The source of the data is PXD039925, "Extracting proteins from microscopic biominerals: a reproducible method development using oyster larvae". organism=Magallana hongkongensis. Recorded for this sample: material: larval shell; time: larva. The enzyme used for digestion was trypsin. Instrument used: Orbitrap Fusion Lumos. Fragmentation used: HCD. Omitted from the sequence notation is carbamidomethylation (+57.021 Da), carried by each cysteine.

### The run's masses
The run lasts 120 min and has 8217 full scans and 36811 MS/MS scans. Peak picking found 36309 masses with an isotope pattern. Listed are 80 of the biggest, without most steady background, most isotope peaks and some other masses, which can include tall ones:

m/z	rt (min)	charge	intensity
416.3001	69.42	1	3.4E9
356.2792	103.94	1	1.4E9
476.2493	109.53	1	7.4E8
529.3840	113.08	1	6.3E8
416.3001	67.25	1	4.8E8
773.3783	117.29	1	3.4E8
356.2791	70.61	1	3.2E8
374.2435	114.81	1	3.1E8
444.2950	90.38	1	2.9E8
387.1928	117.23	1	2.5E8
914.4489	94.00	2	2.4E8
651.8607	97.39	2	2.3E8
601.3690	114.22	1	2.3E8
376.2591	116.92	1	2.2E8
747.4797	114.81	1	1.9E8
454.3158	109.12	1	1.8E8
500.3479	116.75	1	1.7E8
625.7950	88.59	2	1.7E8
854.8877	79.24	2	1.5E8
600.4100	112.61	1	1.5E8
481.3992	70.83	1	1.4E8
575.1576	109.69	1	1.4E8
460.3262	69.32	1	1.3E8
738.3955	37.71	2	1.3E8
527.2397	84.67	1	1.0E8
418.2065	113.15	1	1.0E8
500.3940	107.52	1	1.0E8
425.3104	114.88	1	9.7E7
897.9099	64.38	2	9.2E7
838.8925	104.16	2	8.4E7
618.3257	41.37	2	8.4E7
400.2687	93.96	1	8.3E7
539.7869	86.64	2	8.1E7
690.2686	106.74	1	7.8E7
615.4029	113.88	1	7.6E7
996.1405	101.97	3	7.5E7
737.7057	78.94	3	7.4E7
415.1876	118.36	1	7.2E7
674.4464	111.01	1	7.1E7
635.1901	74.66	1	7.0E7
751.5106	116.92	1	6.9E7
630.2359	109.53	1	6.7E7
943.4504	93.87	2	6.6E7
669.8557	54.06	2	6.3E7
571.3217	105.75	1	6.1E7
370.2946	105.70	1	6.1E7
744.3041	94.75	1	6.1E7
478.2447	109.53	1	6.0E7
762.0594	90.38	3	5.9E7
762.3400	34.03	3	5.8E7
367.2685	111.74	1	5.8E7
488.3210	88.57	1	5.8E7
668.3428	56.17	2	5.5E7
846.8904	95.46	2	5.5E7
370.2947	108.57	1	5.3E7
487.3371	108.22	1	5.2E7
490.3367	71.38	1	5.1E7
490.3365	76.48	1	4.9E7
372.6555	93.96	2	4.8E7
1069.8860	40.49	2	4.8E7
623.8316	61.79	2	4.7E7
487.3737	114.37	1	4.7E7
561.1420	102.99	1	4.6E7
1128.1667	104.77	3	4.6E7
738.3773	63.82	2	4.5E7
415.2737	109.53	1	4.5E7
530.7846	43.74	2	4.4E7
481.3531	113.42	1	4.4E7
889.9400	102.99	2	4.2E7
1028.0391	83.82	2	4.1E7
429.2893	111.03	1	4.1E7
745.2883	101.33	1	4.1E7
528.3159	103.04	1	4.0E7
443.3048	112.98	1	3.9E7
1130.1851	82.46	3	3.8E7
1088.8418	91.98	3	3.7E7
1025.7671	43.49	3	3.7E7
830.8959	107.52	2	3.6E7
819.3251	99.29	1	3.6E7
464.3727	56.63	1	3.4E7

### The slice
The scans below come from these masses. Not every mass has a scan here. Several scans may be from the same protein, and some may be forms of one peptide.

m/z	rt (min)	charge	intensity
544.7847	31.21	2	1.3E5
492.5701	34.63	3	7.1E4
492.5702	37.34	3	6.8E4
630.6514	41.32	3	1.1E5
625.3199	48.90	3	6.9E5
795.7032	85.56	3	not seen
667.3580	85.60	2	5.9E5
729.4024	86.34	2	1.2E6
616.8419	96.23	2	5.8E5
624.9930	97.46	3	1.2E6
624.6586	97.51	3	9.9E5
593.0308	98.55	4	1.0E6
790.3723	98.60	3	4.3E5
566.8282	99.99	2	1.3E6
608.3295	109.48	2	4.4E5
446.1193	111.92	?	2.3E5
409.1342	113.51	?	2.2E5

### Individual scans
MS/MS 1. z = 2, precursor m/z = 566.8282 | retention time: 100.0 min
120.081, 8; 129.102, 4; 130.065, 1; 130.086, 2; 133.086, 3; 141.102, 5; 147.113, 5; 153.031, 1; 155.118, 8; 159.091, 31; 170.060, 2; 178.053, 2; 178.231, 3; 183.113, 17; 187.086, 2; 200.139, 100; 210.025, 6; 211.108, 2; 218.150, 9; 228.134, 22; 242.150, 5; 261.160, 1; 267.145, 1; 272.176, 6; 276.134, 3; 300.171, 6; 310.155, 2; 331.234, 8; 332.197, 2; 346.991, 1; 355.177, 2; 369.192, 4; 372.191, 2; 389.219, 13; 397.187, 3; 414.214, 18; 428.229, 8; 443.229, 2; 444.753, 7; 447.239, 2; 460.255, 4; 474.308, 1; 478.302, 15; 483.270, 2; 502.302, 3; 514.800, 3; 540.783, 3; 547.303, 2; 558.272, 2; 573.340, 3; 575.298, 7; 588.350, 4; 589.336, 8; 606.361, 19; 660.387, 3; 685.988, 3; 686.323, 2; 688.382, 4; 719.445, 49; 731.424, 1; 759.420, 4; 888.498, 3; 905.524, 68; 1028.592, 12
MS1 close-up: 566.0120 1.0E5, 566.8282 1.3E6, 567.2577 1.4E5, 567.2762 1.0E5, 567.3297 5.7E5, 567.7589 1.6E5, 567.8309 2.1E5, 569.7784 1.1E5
Peak assignments:
| m/z | ion |
|---|---|
| 200.139 | a2 |
| 905.524 | y7 |
| 719.445 | y6 |
| 159.091 | immonium W |
| 228.134 | b2 |
| 606.361 | y5 |
| 414.214 | b3 |
| 478.302 | y4 |
| 389.219 | internal LQF |
| 218.150 | y2 |
| 331.234 | y3 |
| 120.081 | immonium F |
| 589.336 | y5-NH3 |
| 428.229 | internal WLQ |
| 575.298 | internal WLQF |
| 444.753 | y7-NH3(2+) |
| 272.176 | internal LW-CO |
| 300.171 | internal LW |
| 242.150 | internal LQ |
| 147.113 | y1 |
| 129.102 | y1-H2O |
| 460.255 | internal QFLA |
| 276.134 | internal QF |
| 502.302 | internal LQFL |
| 397.187 | b3-NH3 |
| 888.498 | y7-NH3 |
| 130.086 | y1-NH3 |
| 211.108 | b2-NH3 |
| 332.197 | internal FLA |
| 261.160 | internal FL |
Sequences that fit:
1. NLWLQFLAK: near certain
Protein: Uncharacterized protein (A0A8W8LAI1, Magallana gigas)

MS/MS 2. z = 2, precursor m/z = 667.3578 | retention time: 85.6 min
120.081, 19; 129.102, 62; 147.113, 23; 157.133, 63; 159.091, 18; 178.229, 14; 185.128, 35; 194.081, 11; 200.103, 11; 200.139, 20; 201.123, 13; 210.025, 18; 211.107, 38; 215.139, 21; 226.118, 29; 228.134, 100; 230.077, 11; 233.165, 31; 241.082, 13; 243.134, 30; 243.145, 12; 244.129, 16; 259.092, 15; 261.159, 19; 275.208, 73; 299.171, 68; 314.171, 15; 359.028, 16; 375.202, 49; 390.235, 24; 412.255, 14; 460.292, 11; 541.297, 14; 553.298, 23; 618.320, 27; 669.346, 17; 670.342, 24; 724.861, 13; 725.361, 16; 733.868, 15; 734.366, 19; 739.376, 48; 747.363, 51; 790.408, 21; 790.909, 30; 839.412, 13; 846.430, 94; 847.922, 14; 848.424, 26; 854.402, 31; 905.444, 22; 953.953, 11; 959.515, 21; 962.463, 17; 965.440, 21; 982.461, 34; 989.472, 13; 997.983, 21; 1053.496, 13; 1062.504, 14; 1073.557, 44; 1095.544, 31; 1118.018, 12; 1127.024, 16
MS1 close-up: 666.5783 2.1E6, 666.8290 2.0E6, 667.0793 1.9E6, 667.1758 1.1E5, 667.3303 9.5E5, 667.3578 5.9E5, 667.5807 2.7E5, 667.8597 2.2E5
Peak assignments:
| m/z | ion |
|---|---|
| 846.430 | y7 |
| 747.363 | y6 |
| 375.202 | b3 |
| 1073.557 | y9 |
| 233.165 | a2 |
| 618.320 | y5 |
| 959.515 | y8 |
| 261.159 | b2 |
| 120.081 | immonium F |
Sequences that fit:
1. LFNIVESIENR: near certain
Protein: Uncharacterized protein (A0A8W8LAI1, Magallana gigas)

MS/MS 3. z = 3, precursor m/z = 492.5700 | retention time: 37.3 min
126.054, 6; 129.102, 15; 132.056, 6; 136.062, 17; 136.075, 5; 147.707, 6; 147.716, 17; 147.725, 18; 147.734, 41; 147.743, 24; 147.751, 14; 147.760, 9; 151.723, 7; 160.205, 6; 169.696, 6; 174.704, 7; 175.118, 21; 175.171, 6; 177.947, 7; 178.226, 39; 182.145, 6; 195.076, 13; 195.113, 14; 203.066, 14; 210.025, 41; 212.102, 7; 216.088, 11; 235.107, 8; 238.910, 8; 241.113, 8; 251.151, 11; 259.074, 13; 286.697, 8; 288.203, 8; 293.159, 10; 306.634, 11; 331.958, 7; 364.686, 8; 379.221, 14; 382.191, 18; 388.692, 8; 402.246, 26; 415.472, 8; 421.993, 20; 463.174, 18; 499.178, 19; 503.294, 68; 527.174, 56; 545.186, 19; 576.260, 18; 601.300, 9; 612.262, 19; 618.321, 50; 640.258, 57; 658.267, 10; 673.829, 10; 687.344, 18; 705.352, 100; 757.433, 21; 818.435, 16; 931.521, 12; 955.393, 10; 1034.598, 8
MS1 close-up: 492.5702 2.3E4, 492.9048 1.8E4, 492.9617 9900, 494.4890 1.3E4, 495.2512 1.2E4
Peak assignments:
| m/z | ion |
|---|---|
| 705.352 | y6 |
| 503.294 | y4 |
| 640.258 | b5-H2O |
| 527.174 | b4-H2O |
| 618.321 | y5 |
| 402.246 | y3 |
| 175.118 | y1 |
| 545.186 | b4 |
| 687.344 | y6-H2O |
| 382.191 | internal MHL |
| 818.435 | y7 |
| 203.066 | internal SD |
| 259.074 | b2-H2O |
| 931.521 | y8 |
| 251.151 | internal HL |
| 673.829 | y11(2+) |
| 955.393 | b8-H2O |
| 658.267 | b5 |
| 601.300 | y5-NH3 |
| 288.203 | y2 |
Sequences that fit:
1. EM[Oxidation]MHLLSDTNIR: very likely
2. EMM[Oxidation]HLLSDTNIR: long shot
Protein: Uncharacterized protein (A0A8W8LAI1, Magallana gigas)

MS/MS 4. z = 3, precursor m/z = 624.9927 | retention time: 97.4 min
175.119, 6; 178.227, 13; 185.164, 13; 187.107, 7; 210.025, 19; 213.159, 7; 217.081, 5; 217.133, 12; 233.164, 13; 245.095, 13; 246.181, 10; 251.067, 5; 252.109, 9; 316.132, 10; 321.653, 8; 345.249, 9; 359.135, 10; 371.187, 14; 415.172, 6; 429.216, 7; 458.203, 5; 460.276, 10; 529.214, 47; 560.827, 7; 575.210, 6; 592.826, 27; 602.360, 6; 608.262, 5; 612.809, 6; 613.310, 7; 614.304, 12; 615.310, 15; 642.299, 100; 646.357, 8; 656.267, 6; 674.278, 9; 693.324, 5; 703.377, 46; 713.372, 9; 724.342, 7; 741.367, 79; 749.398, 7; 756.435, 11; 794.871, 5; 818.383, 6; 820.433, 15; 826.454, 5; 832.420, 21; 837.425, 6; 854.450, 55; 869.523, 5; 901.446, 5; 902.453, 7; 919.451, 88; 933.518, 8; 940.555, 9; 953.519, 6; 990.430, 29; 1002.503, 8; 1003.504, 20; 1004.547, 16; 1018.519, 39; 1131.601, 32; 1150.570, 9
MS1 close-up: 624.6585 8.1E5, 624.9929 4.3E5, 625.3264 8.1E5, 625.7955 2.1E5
Peak assignments:
| m/z | ion |
|---|---|
| 642.299 | b5 |
| 919.451 | y8 |
| 741.367 | b6 |
| 854.450 | b7 |
| 529.214 | b4 |
| 703.377 | y6 |
| 1018.519 | y9 |
| 1131.601 | y10 |
| 832.420 | y7 |
| 615.310 | a5 isotope |
| 371.187 | b6(2+) |
| 185.164 | internal IV-CO |
| 614.304 | a5 |
| 246.181 | y2 |
| 359.135 | internal GWD |
| 460.276 | y4 |
| 345.249 | y3 |
| 252.109 | b2 |
| 713.372 | a6 |
| 646.357 | y5 |
| 321.653 | b5(2+) |
| 187.107 | internal VS |
| 213.159 | internal IV |
| 724.342 | b6-NH3 |
| 902.453 | y8-H2O isotope |
| 953.519 | b8 |
| 415.172 | b3 |
| 837.425 | b7-NH3 |
| 217.081 | internal SE |
| 826.454 | a7 |
| 901.446 | y8-H2O |
| 458.203 | internal GWDV |
Sequences that fit:
1. HNYNIVLVSEGWDVVK via the M+1 peak: near certain
Protein: Uncharacterized protein (A0A8W8LAI1, Magallana gigas)

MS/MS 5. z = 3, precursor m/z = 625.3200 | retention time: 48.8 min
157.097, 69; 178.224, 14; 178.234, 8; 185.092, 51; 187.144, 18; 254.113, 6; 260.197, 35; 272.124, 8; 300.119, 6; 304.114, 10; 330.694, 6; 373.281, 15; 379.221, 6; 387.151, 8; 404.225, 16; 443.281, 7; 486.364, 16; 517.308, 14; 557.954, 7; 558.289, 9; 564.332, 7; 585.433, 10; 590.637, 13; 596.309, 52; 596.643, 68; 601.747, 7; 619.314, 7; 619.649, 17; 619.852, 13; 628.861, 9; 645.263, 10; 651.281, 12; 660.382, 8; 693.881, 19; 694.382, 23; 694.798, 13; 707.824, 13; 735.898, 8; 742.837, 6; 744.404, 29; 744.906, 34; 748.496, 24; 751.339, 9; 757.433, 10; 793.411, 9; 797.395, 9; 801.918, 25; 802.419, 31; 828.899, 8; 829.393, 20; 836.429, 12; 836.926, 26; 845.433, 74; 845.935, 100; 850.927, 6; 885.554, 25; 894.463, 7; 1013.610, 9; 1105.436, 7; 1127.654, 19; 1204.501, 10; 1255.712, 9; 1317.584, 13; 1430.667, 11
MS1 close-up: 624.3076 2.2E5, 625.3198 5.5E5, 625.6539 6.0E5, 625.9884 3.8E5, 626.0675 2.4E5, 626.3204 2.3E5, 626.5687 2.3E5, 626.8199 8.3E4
Peak assignments:
| m/z | ion |
|---|---|
| 845.935 | y14(2+) isotope |
| 845.433 | y14(2+) |
| 157.097 | a2 |
| 596.643 | y15(3+) isotope |
| 596.309 | y15(3+) |
| 185.092 | b2 |
| 260.197 | y2 |
| 744.906 | y12(2+) isotope |
| 802.419 | y13(2+) isotope |
| 744.404 | y12(2+) |
| 836.926 | y14-NH3(2+) |
| 801.918 | y13(2+) |
| 885.554 | y7 |
| 748.496 | y6 |
| 694.382 | y11(2+) isotope |
| 1127.654 | y9 |
| 693.881 | y11(2+) |
| 187.144 | y3(2+) |
| 619.649 | precursor-NH3(3+) |
| 486.364 | y4 |
| 373.281 | y3 |
| 694.798 | b12(2+) |
| 619.852 | y10-NH3(2+) |
| 836.429 | y14-H2O(2+) |
| 304.114 | internal SDT |
| 585.433 | y5 |
| 645.263 | b11(2+) |
| 751.339 | b13(2+) |
| 1255.712 | y10 |
| 793.411 | y13-NH3(2+) |
| 1013.610 | y8 |
| 735.898 | y12-NH3(2+) |
| 387.151 | b4 |
| 272.124 | b3 |
| 564.332 | y9(2+) |
| 443.281 | y7(2+) |
| 619.314 | precursor-H2O(3+) |
| 300.119 | internal PSD |
| 254.113 | b3-H2O |
Sequences that fit:
1. SPSDTMQNQHYVLLLK: near certain
Protein: Uncharacterized protein (A0A8W8LAI1, Magallana gigas)

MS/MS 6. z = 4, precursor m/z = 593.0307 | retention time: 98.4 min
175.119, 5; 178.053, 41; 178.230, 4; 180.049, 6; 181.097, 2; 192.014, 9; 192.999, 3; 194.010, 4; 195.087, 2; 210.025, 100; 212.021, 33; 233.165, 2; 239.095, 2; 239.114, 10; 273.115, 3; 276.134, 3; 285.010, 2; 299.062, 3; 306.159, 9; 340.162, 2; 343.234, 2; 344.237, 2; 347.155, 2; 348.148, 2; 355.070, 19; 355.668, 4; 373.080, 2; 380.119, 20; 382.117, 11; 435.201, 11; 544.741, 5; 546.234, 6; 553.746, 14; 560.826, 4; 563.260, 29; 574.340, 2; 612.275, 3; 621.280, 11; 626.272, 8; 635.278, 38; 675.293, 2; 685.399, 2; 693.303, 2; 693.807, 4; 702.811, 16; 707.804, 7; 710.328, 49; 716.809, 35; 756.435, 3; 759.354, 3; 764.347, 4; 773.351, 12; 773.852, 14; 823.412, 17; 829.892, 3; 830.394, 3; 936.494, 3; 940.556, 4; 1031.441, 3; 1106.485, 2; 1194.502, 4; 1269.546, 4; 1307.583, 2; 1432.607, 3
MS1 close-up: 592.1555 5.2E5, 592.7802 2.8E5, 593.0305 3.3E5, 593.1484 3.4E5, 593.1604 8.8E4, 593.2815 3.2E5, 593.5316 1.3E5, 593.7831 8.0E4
Peak assignments:
| m/z | ion |
|---|---|
| 710.328 | y5 |
| 635.278 | b11(2+) |
| 716.809 | b12(2+) |
| 563.260 | y4 |
| 823.412 | y6 |
| 773.852 | b13(2+) isotope |
| 553.746 | b10(2+) |
| 773.351 | b13(2+) |
| 435.201 | y3 |
| 239.114 | b2 |
| 306.159 | y2 |
| 626.272 | b11-H2O(2+) |
| 707.804 | b12-H2O(2+) |
| 546.234 | y4-NH3 |
| 175.119 | y1 |
| 544.741 | b10-H2O(2+) |
| 355.668 | y5(2+) |
| 1269.546 | b11 |
| 764.347 | b13-H2O(2+) |
| 276.134 | internal FQ |
| 1432.607 | b12 |
| 830.394 | b14(2+) isotope |
| 936.494 | y7 |
| 829.892 | b14(2+) |
| 340.162 | b3 |
| 347.155 | y5-NH3(2+) |
| 1106.485 | b10 |
| 693.303 | y5-NH3 |
Sequences that fit:
1. THTGEVTHQDYYLLFQEMR via the M+1 peak: near certain
Protein: Uncharacterized protein (A0A8W8LAI1, Magallana gigas)

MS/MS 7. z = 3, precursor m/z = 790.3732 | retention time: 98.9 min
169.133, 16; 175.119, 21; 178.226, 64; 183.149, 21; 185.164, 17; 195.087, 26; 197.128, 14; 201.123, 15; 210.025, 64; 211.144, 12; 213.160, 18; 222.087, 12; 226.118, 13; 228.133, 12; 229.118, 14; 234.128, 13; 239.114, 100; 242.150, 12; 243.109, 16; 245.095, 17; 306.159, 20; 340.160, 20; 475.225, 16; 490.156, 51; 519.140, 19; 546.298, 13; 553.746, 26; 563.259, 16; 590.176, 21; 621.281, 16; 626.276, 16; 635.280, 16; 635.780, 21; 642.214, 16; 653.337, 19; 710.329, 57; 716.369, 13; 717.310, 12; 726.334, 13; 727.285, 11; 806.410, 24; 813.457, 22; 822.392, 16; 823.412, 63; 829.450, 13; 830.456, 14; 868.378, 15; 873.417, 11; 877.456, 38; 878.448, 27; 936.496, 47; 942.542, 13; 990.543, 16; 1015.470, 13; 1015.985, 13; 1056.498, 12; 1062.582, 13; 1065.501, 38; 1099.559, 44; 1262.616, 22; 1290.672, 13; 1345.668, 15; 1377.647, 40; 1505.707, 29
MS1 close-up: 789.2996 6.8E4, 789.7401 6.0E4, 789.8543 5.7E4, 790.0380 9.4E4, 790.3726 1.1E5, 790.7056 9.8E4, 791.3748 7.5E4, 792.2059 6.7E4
Peak assignments:
| m/z | ion |
|---|---|
| 239.114 | b2 |
| 823.412 | y6 |
| 710.329 | y5 |
| 936.496 | y7 |
| 1099.559 | y8 |
| 1377.647 | y10 |
| 1065.501 | y17(2+) |
| 1505.707 | y11 |
| 553.746 | b10(2+) |
| 1262.616 | y9 |
| 175.119 | y1 |
| 635.780 | b11(2+) isotope |
| 340.160 | b3 |
| 306.159 | y2 |
| 635.280 | b11(2+) |
| 626.276 | b11-H2O(2+) |
| 563.259 | y4 |
| 201.123 | internal VT |
| 229.118 | internal EV |
| 726.334 | b7 |
| 1056.498 | y17-H2O(2+) |
Sequences that fit:
1. THTGEVTHQDYYLLFQEMR via the M+1 peak: near certain
Protein: Uncharacterized protein (A0A8W8LAI1, Magallana gigas)

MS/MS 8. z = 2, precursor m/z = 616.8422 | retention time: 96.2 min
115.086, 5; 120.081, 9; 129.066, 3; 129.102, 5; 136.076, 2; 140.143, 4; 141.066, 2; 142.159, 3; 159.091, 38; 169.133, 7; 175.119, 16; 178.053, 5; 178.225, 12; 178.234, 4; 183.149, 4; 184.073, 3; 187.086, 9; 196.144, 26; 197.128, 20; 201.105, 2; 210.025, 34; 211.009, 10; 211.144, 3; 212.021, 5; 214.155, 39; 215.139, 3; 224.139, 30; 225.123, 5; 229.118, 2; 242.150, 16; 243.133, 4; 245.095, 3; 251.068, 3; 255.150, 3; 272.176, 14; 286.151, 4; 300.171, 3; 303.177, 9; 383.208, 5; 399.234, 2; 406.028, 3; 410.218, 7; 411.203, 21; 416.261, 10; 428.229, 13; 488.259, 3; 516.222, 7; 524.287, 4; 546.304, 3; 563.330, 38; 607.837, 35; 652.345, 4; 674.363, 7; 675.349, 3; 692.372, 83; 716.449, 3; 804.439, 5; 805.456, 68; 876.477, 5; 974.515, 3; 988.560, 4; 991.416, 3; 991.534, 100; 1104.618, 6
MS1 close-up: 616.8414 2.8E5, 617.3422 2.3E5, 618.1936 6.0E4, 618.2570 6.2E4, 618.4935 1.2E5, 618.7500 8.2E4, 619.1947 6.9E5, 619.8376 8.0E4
Peak assignments:
| m/z | ion |
|---|---|
| 991.534 | y7 |
| 692.372 | y5 |
| 805.456 | y6 |
| 214.155 | a2 |
| 159.091 | immonium W |
| 563.330 | y4 |
| 607.837 | precursor-H2O(2+) |
| 224.139 | b2-H2O |
| 411.203 | b3-NH3 |
| 242.150 | b2 |
| 175.119 | y1 |
| 272.176 | internal LW-CO |
| 428.229 | b3 |
| 416.261 | y3 |
| 120.081 | immonium F |
| 303.177 | y2 |
| 410.218 | b3-H2O |
| 674.363 | y5-H2O |
| 1104.618 | y8 |
| 225.123 | b2-NH3 |
| 243.133 | internal IE |
| 524.287 | b4-NH3 |
| 286.151 | y2-NH3 |
| 652.345 | b5-H2O |
| 675.349 | y5-NH3 |
| 300.171 | internal LW |
| 974.515 | y7-NH3 |
| 215.139 | internal IE-CO |
| 546.304 | y4-NH3 |
| 399.234 | y3-NH3 |
Sequences that fit:
1. QLWIEFLQR: near certain
Protein: Uncharacterized protein (A0A8W8LAI1, Magallana gigas)

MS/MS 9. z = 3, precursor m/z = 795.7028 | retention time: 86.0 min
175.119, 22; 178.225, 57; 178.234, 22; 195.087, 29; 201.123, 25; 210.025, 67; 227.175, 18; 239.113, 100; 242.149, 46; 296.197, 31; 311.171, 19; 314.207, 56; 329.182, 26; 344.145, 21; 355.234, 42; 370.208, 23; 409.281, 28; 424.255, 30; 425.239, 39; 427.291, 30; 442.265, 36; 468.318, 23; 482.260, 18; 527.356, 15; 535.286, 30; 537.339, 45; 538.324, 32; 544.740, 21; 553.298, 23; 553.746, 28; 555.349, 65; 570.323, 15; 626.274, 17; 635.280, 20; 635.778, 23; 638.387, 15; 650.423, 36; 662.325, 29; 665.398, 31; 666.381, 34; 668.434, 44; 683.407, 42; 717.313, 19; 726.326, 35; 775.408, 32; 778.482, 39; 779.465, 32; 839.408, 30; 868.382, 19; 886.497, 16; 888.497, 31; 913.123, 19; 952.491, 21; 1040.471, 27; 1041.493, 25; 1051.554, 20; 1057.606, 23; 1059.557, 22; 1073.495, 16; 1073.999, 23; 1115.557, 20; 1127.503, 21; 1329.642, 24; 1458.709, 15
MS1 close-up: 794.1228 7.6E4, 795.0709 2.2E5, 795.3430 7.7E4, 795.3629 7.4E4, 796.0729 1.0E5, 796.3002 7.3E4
Peak assignments:
| m/z | ion |
|---|---|
| 239.113 | b2 |
| 726.326 | y5 |
| 775.408 | y6-CH4SO |
| 888.497 | y7-CH4SO |
| 839.408 | y6 |
| 662.325 | y5-CH4SO |
| 553.746 | b10(2+) |
| 1041.493 | y17-CH4SO(2+) |
| 1329.642 | y10-CH4SO |
| 635.778 | b11(2+) isotope |
| 1073.999 | y17(2+) isotope |
| 175.119 | y1 |
| 952.491 | y7 |
| 544.740 | b10-H2O(2+) |
| 635.280 | b11(2+) |
| 1115.557 | y8 |
| 1051.554 | y8-CH4SO |
| 626.274 | b11-H2O(2+) |
| 1073.495 | y17(2+) |
Sequences that fit:
1. THTGEVTHQDYYLLFQEM[Oxidation]R via the M+1 peak: very likely
Protein: Uncharacterized protein (A0A8W8LAI1, Magallana gigas)

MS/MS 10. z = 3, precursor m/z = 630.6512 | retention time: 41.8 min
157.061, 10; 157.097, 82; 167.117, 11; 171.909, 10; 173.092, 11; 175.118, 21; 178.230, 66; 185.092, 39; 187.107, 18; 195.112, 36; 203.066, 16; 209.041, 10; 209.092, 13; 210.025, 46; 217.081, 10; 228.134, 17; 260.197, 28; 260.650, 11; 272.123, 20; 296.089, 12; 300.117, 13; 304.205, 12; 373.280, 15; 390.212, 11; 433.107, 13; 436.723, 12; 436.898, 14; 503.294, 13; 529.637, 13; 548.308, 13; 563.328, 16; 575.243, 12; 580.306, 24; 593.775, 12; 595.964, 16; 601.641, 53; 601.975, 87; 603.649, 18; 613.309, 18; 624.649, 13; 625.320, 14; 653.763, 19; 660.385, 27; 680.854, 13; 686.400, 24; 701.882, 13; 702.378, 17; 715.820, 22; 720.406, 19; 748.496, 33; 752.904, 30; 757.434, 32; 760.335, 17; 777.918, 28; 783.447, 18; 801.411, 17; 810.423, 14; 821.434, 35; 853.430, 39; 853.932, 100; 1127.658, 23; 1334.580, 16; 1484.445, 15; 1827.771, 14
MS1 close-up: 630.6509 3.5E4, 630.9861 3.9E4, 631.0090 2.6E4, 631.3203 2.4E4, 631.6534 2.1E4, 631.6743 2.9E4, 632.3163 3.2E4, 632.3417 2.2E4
Compared with scan 5, the neutral mass is about 15.99 Da heavier. The peaks in common include scan 5's b2, b3, y2, y3, y6 and y9. Moved by the same mass, divided by the ion's charge: scan 5's y11(2+) to 701.882, y14(2+) to 853.430, y15(3+) to 601.641.
Peak assignments:
| m/z | ion |
|---|---|
| 601.975 | y15(3+) isotope |
| 157.097 | a2 |
| 601.641 | y15(3+) |
| 853.430 | y14(2+) |
| 185.092 | b2 |
| 821.434 | y14-CH4SO(2+) |
| 748.496 | y6 |
| 260.197 | y2 |
| 1127.658 | y9 |
| 272.123 | b3 |
| 702.378 | y11(2+) isotope |
| 801.411 | y13-NH3(2+) |
| 373.280 | y3 |
| 300.117 | internal PSD |
| 701.882 | y11(2+) |
| 624.649 | precursor-H2O(3+) |
Sequences that fit:
1. SPSDTM[Oxidation]QNQHYVLLLK: very likely
Protein: Uncharacterized protein (A0A8W8LAI1, Magallana gigas)

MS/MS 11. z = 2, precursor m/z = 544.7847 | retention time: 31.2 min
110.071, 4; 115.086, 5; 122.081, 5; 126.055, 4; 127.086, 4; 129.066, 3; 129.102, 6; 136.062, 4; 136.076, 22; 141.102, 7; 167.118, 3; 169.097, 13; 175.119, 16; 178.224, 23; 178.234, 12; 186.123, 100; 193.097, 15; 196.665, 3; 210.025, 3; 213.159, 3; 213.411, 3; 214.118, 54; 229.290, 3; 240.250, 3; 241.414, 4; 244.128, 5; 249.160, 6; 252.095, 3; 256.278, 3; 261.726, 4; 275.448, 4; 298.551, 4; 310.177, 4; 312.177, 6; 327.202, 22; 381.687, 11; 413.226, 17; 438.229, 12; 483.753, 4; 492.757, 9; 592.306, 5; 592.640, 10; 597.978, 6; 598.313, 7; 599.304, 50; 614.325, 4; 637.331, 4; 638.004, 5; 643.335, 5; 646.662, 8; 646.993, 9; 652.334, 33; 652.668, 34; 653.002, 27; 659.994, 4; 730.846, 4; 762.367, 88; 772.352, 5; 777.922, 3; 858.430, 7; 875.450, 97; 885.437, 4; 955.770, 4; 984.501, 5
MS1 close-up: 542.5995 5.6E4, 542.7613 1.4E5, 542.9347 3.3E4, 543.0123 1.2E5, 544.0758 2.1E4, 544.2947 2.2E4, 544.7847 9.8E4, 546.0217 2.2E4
Peak assignments:
| m/z | ion |
|---|---|
| 186.123 | a2 |
| 875.450 | y6 |
| 762.367 | y5 |
| 214.118 | b2 |
| 599.304 | y4 |
| 327.202 | b3 |
| 136.076 | immonium Y |
| 413.226 | y3 |
| 175.119 | y1 |
| 438.229 | y6(2+) |
| 381.687 | y5(2+) |
| 858.430 | y6-NH3 |
| 312.177 | y2 |
| 110.071 | immonium H |
| 310.177 | b3-NH3 |
| 213.159 | internal VL |
Sequences that fit:
1. NVLYWTHR: near certain
Protein: Uncharacterized protein (A0A8W8LAI1, Magallana gigas)

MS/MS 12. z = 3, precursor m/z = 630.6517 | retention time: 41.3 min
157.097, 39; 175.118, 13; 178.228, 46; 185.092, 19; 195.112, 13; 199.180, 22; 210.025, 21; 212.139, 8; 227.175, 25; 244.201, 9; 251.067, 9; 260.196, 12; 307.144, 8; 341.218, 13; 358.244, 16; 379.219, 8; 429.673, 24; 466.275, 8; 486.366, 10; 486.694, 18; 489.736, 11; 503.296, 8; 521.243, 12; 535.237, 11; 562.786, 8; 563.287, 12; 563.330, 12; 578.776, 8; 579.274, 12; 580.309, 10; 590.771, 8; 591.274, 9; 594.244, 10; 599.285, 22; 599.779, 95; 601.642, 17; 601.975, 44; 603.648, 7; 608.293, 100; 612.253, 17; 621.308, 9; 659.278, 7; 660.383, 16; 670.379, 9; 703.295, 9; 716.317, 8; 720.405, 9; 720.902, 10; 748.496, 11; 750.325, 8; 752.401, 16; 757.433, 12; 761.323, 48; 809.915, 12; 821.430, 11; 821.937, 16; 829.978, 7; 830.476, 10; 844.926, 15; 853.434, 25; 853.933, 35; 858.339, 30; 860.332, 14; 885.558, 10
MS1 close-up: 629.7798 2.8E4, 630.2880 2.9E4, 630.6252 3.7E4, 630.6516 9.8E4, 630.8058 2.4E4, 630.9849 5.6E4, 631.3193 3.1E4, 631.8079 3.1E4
Same precursor as scan 10 and at about the same time. Recurring here: scan 10's b2, y2, y6, y14(2+) and y15(3+).
Peak assignments:
| m/z | ion |
|---|---|
| 157.097 | a2 |
| 853.933 | y14(2+) isotope |
| 853.434 | y14(2+) |
| 185.092 | b2 |
| 601.642 | y15(3+) |
| 752.401 | y12(2+) |
| 821.937 | y14-CH4SO(2+) isotope |
| 844.926 | y14-NH3(2+) |
| 260.196 | y2 |
| 809.915 | y13(2+) |
| 821.430 | y14-CH4SO(2+) |
| 748.496 | y6 |
| 885.558 | y7 |
| 486.366 | y4 |
| 720.902 | y12-CH4SO(2+) isotope |
| 720.405 | y12-CH4SO(2+) |
| 750.325 | b13-H2O(2+) |
Sequences that fit:
1. SPSDTM[Oxidation]QNQHYVLLLK: very likely
Protein: Uncharacterized protein (A0A8W8LAI1, Magallana gigas)

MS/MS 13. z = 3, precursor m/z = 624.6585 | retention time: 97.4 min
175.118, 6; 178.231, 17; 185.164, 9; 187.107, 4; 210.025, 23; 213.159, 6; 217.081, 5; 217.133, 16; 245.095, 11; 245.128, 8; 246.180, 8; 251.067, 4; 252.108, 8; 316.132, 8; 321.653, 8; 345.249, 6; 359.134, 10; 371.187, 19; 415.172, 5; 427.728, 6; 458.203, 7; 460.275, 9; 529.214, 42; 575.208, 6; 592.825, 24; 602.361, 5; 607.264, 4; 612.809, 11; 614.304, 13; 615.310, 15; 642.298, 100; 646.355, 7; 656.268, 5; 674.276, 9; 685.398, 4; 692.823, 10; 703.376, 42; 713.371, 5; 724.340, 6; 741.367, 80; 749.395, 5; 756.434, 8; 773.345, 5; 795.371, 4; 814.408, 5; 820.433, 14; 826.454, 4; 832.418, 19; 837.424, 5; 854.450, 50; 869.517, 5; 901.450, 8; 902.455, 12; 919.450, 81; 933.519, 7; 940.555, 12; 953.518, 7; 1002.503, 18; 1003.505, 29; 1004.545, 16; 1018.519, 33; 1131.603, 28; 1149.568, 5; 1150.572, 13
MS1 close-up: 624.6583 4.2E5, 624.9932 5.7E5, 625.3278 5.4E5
Peak assignments:
| m/z | ion |
|---|---|
| 642.298 | b5 |
| 919.450 | y8 |
| 741.367 | b6 |
| 854.450 | b7 |
| 703.376 | y6 |
| 529.214 | b4 |
| 1018.519 | y9 |
| 1131.603 | y10 |
| 371.187 | b6(2+) |
| 832.418 | y7 |
| 614.304 | a5 |
| 359.134 | internal GWD |
| 460.275 | y4 |
| 185.164 | internal IV-CO |
| 321.653 | b5(2+) |
| 246.180 | y2 |
| 252.108 | b2 |
| 646.355 | y5 |
| 953.518 | b8 |
| 458.203 | internal GWDV |
| 724.340 | b6-NH3 |
| 345.249 | y3 |
| 427.728 | b7(2+) |
| 213.159 | internal IV |
| 415.172 | b3 |
| 814.408 | y7-H2O |
| 837.424 | b7-NH3 |
| 713.371 | a6 |
| 217.081 | internal SE |
| 187.107 | internal VS |
| 826.454 | a7 |
Sequences that fit:
1. HNYNIVLVSEGWDVVK: near certain
Protein: Uncharacterized protein (A0A8W8LAI1, Magallana gigas)

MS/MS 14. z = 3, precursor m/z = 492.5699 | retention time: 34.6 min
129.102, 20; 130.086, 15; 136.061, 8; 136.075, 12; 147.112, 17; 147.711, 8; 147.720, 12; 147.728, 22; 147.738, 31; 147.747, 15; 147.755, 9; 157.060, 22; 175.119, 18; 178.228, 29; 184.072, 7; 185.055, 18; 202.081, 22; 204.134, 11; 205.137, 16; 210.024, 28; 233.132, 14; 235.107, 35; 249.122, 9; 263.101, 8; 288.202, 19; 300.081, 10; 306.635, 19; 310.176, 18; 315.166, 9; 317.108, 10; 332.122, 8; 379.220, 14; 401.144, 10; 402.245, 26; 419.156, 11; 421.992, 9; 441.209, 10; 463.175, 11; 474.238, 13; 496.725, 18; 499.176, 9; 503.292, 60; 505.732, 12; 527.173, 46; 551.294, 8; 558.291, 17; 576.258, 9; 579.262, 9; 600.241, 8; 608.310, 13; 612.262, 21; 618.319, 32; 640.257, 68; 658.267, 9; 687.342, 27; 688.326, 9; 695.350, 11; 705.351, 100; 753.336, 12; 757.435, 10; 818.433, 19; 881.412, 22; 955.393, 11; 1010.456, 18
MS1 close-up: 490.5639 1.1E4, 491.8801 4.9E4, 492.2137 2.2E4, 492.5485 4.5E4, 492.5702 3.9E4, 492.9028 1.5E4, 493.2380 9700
Same precursor as scan 3, but 3 min earlier. A modification may sit on another residue here, which would move the fragments between the two sites. Recurring here: that scan's b5, y1, y2, y3, y4, y5, y6 and y7.
Peak assignments:
| m/z | ion |
|---|---|
| 705.351 | y6 |
| 640.257 | b5-H2O |
| 503.292 | y4 |
| 527.173 | b4-H2O |
| 618.319 | y5 |
| 687.342 | y6-H2O |
| 402.245 | y3 |
| 818.433 | y7 |
| 288.202 | y2 |
| 175.119 | y1 |
| 1010.456 | b9-CH4SO |
| 608.310 | y10(2+) |
| 753.336 | b6-H2O |
| 955.393 | b8-H2O |
| 688.326 | y6-NH3 |
| 658.267 | b5 |
Sequences that fit:
1. EMM[Oxidation]HLLSDTNIR: very likely
2. EM[Oxidation]MHLLSDTNIR: long shot
Protein: Uncharacterized protein (A0A8W8LAI1, Magallana gigas)

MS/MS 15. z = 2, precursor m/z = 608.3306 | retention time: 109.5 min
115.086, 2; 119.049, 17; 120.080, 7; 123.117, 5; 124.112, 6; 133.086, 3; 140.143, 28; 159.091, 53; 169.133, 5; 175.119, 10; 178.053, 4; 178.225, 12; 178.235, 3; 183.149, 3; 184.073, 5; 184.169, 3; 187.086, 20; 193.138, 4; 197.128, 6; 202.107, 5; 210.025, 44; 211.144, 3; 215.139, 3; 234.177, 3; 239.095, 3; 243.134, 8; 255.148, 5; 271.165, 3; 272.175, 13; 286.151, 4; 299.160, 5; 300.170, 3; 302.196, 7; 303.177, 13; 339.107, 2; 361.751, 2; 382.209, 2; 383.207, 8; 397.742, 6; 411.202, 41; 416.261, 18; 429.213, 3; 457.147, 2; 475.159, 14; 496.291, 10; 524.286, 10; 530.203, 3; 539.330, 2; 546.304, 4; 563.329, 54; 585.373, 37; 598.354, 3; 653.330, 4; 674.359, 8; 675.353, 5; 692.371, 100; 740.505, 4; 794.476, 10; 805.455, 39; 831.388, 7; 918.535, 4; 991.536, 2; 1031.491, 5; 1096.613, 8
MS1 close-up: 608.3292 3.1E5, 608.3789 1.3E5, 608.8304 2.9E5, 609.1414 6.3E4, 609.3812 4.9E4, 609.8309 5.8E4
Relative to scan 8, the neutral mass is about 17.02 Da lighter. Recurring here: scan 8's y1, y2, y3, y4, y5, y6 and y7. Moved by the same mass: that scan's b3 to 411.202.
Peak assignments:
| m/z | ion |
|---|---|
| 692.371 | y5 |
| 563.329 | y4 |
| 159.091 | immonium W |
| 411.202 | b3 |
| 805.455 | y6 |
| 416.261 | y3 |
| 272.175 | internal LW-CO |
| 303.177 | y2 |
| 175.119 | y1 |
| 524.286 | b4 |
| 496.291 | a4 |
| 243.134 | internal IE |
| 383.207 | a3 |
| 674.359 | y5-H2O |
| 120.080 | immonium F |
| 197.128 | a2 |
| 653.330 | b5 |
| 546.304 | y4-NH3 |
| 286.151 | y2-NH3 |
| 429.213 | internal WIE |
| 300.170 | internal LW |
| 215.139 | internal IE-CO |
| 991.536 | y7 |
Sequences that fit:
1. [Gln->pyro-Glu]-QLWIEFLQR: near certain
Protein: Uncharacterized protein (A0A8W8LAI1, Magallana gigas)

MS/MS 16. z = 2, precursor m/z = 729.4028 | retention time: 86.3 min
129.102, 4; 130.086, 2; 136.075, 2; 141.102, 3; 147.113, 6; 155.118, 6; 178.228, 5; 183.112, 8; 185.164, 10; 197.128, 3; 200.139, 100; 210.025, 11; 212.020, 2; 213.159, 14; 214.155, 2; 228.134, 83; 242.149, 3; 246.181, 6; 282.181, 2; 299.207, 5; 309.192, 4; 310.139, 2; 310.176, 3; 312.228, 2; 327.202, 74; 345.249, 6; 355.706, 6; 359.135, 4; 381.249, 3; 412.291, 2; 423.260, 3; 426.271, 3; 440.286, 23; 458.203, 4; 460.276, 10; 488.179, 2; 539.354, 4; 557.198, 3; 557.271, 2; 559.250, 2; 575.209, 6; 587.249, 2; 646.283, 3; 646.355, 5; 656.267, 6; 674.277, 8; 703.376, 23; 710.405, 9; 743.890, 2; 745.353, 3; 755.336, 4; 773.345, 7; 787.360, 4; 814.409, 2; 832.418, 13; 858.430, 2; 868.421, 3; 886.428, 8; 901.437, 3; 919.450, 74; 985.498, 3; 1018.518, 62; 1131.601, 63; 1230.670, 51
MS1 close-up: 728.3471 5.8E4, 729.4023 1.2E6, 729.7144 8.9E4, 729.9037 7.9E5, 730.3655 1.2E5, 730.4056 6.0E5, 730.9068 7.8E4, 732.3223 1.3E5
Relative to scan 13, the neutral mass is about 414.16 Da lighter. Recurring here: scan 13's y3, y4, y5, y6, y7, y8, y9 and y10. Shifted by that mass: that scan's b5 to 228.134 (b2 here), b6 to 327.202 (b3 here), b7 to 440.286 (b4 here), b8 to 539.354 (b5 here).
Peak assignments:
| m/z | ion |
|---|---|
| 200.139 | a2 |
| 228.134 | b2 |
| 919.450 | y8 |
| 327.202 | b3 |
| 1131.601 | y10 |
| 1018.518 | y9 |
| 1230.670 | y11 |
| 440.286 | b4 |
| 703.376 | y6 |
| 213.159 | internal IV |
| 832.418 | y7 |
| 460.276 | y4 |
| 185.164 | internal IV-CO |
| 246.181 | y2 |
| 345.249 | y3 |
| 147.113 | y1 |
| 299.207 | a3 |
| 646.355 | y5 |
| 539.354 | b5 |
| 458.203 | internal GWDV |
| 359.135 | internal GWD |
| 129.102 | y1-H2O |
| 309.192 | b3-H2O |
| 310.176 | b3-NH3 |
| 901.437 | y8-H2O |
| 423.260 | b4-NH3 |
| 412.291 | a4 |
| 814.409 | y7-H2O |
| 130.086 | y1-NH3 |
| 488.179 | internal EGWD |
| 312.228 | internal VLV |
Sequences that fit:
1. NIVLVSEGWDVVK: near certain
Protein: Uncharacterized protein (A0A8W8LAI1, Magallana gigas)

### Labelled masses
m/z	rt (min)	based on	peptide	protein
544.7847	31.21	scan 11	NVLYWTHR	Uncharacterized protein (A0A8W8LAI1)
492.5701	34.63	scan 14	EMM[Oxidation]HLLSDTNIR (site uncertain)	Uncharacterized protein (A0A8W8LAI1)
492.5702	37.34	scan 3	EM[Oxidation]MHLLSDTNIR (site uncertain)	Uncharacterized protein (A0A8W8LAI1)
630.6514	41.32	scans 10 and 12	SPSDTM[Oxidation]QNQHYVLLLK	Uncharacterized protein (A0A8W8LAI1)
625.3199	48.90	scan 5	SPSDTMQNQHYVLLLK	Uncharacterized protein (A0A8W8LAI1)
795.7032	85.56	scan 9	THTGEVTHQDYYLLFQEM[Oxidation]R via the M+1 peak	Uncharacterized protein (A0A8W8LAI1)
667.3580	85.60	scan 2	LFNIVESIENR	Uncharacterized protein (A0A8W8LAI1)
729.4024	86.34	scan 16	NIVLVSEGWDVVK	Uncharacterized protein (A0A8W8LAI1)
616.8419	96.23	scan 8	QLWIEFLQR	Uncharacterized protein (A0A8W8LAI1)
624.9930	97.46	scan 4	HNYNIVLVSEGWDVVK via the M+1 peak	Uncharacterized protein (A0A8W8LAI1)
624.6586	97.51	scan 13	HNYNIVLVSEGWDVVK	Uncharacterized protein (A0A8W8LAI1)
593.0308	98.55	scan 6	THTGEVTHQDYYLLFQEMR via the M+1 peak	Uncharacterized protein (A0A8W8LAI1)
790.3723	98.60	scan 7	THTGEVTHQDYYLLFQEMR via the M+1 peak	Uncharacterized protein (A0A8W8LAI1)
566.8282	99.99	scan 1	NLWLQFLAK	Uncharacterized protein (A0A8W8LAI1)
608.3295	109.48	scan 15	[Gln->pyro-Glu]-QLWIEFLQR	Uncharacterized protein (A0A8W8LAI1)
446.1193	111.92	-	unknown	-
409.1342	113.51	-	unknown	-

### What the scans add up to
- Scans 1, 2, 3, 4, 5, 6, 7, 8, 9, 10, 11, 12, 13, 14, 15 and 16: 9 peptides of Uncharacterized protein (A0A8W8LAI1, Magallana gigas). These scans cover residues 1757-1765, 1863-1915, 1929-1939, 1991-1998 and 2000-2018 of its 2493 residues.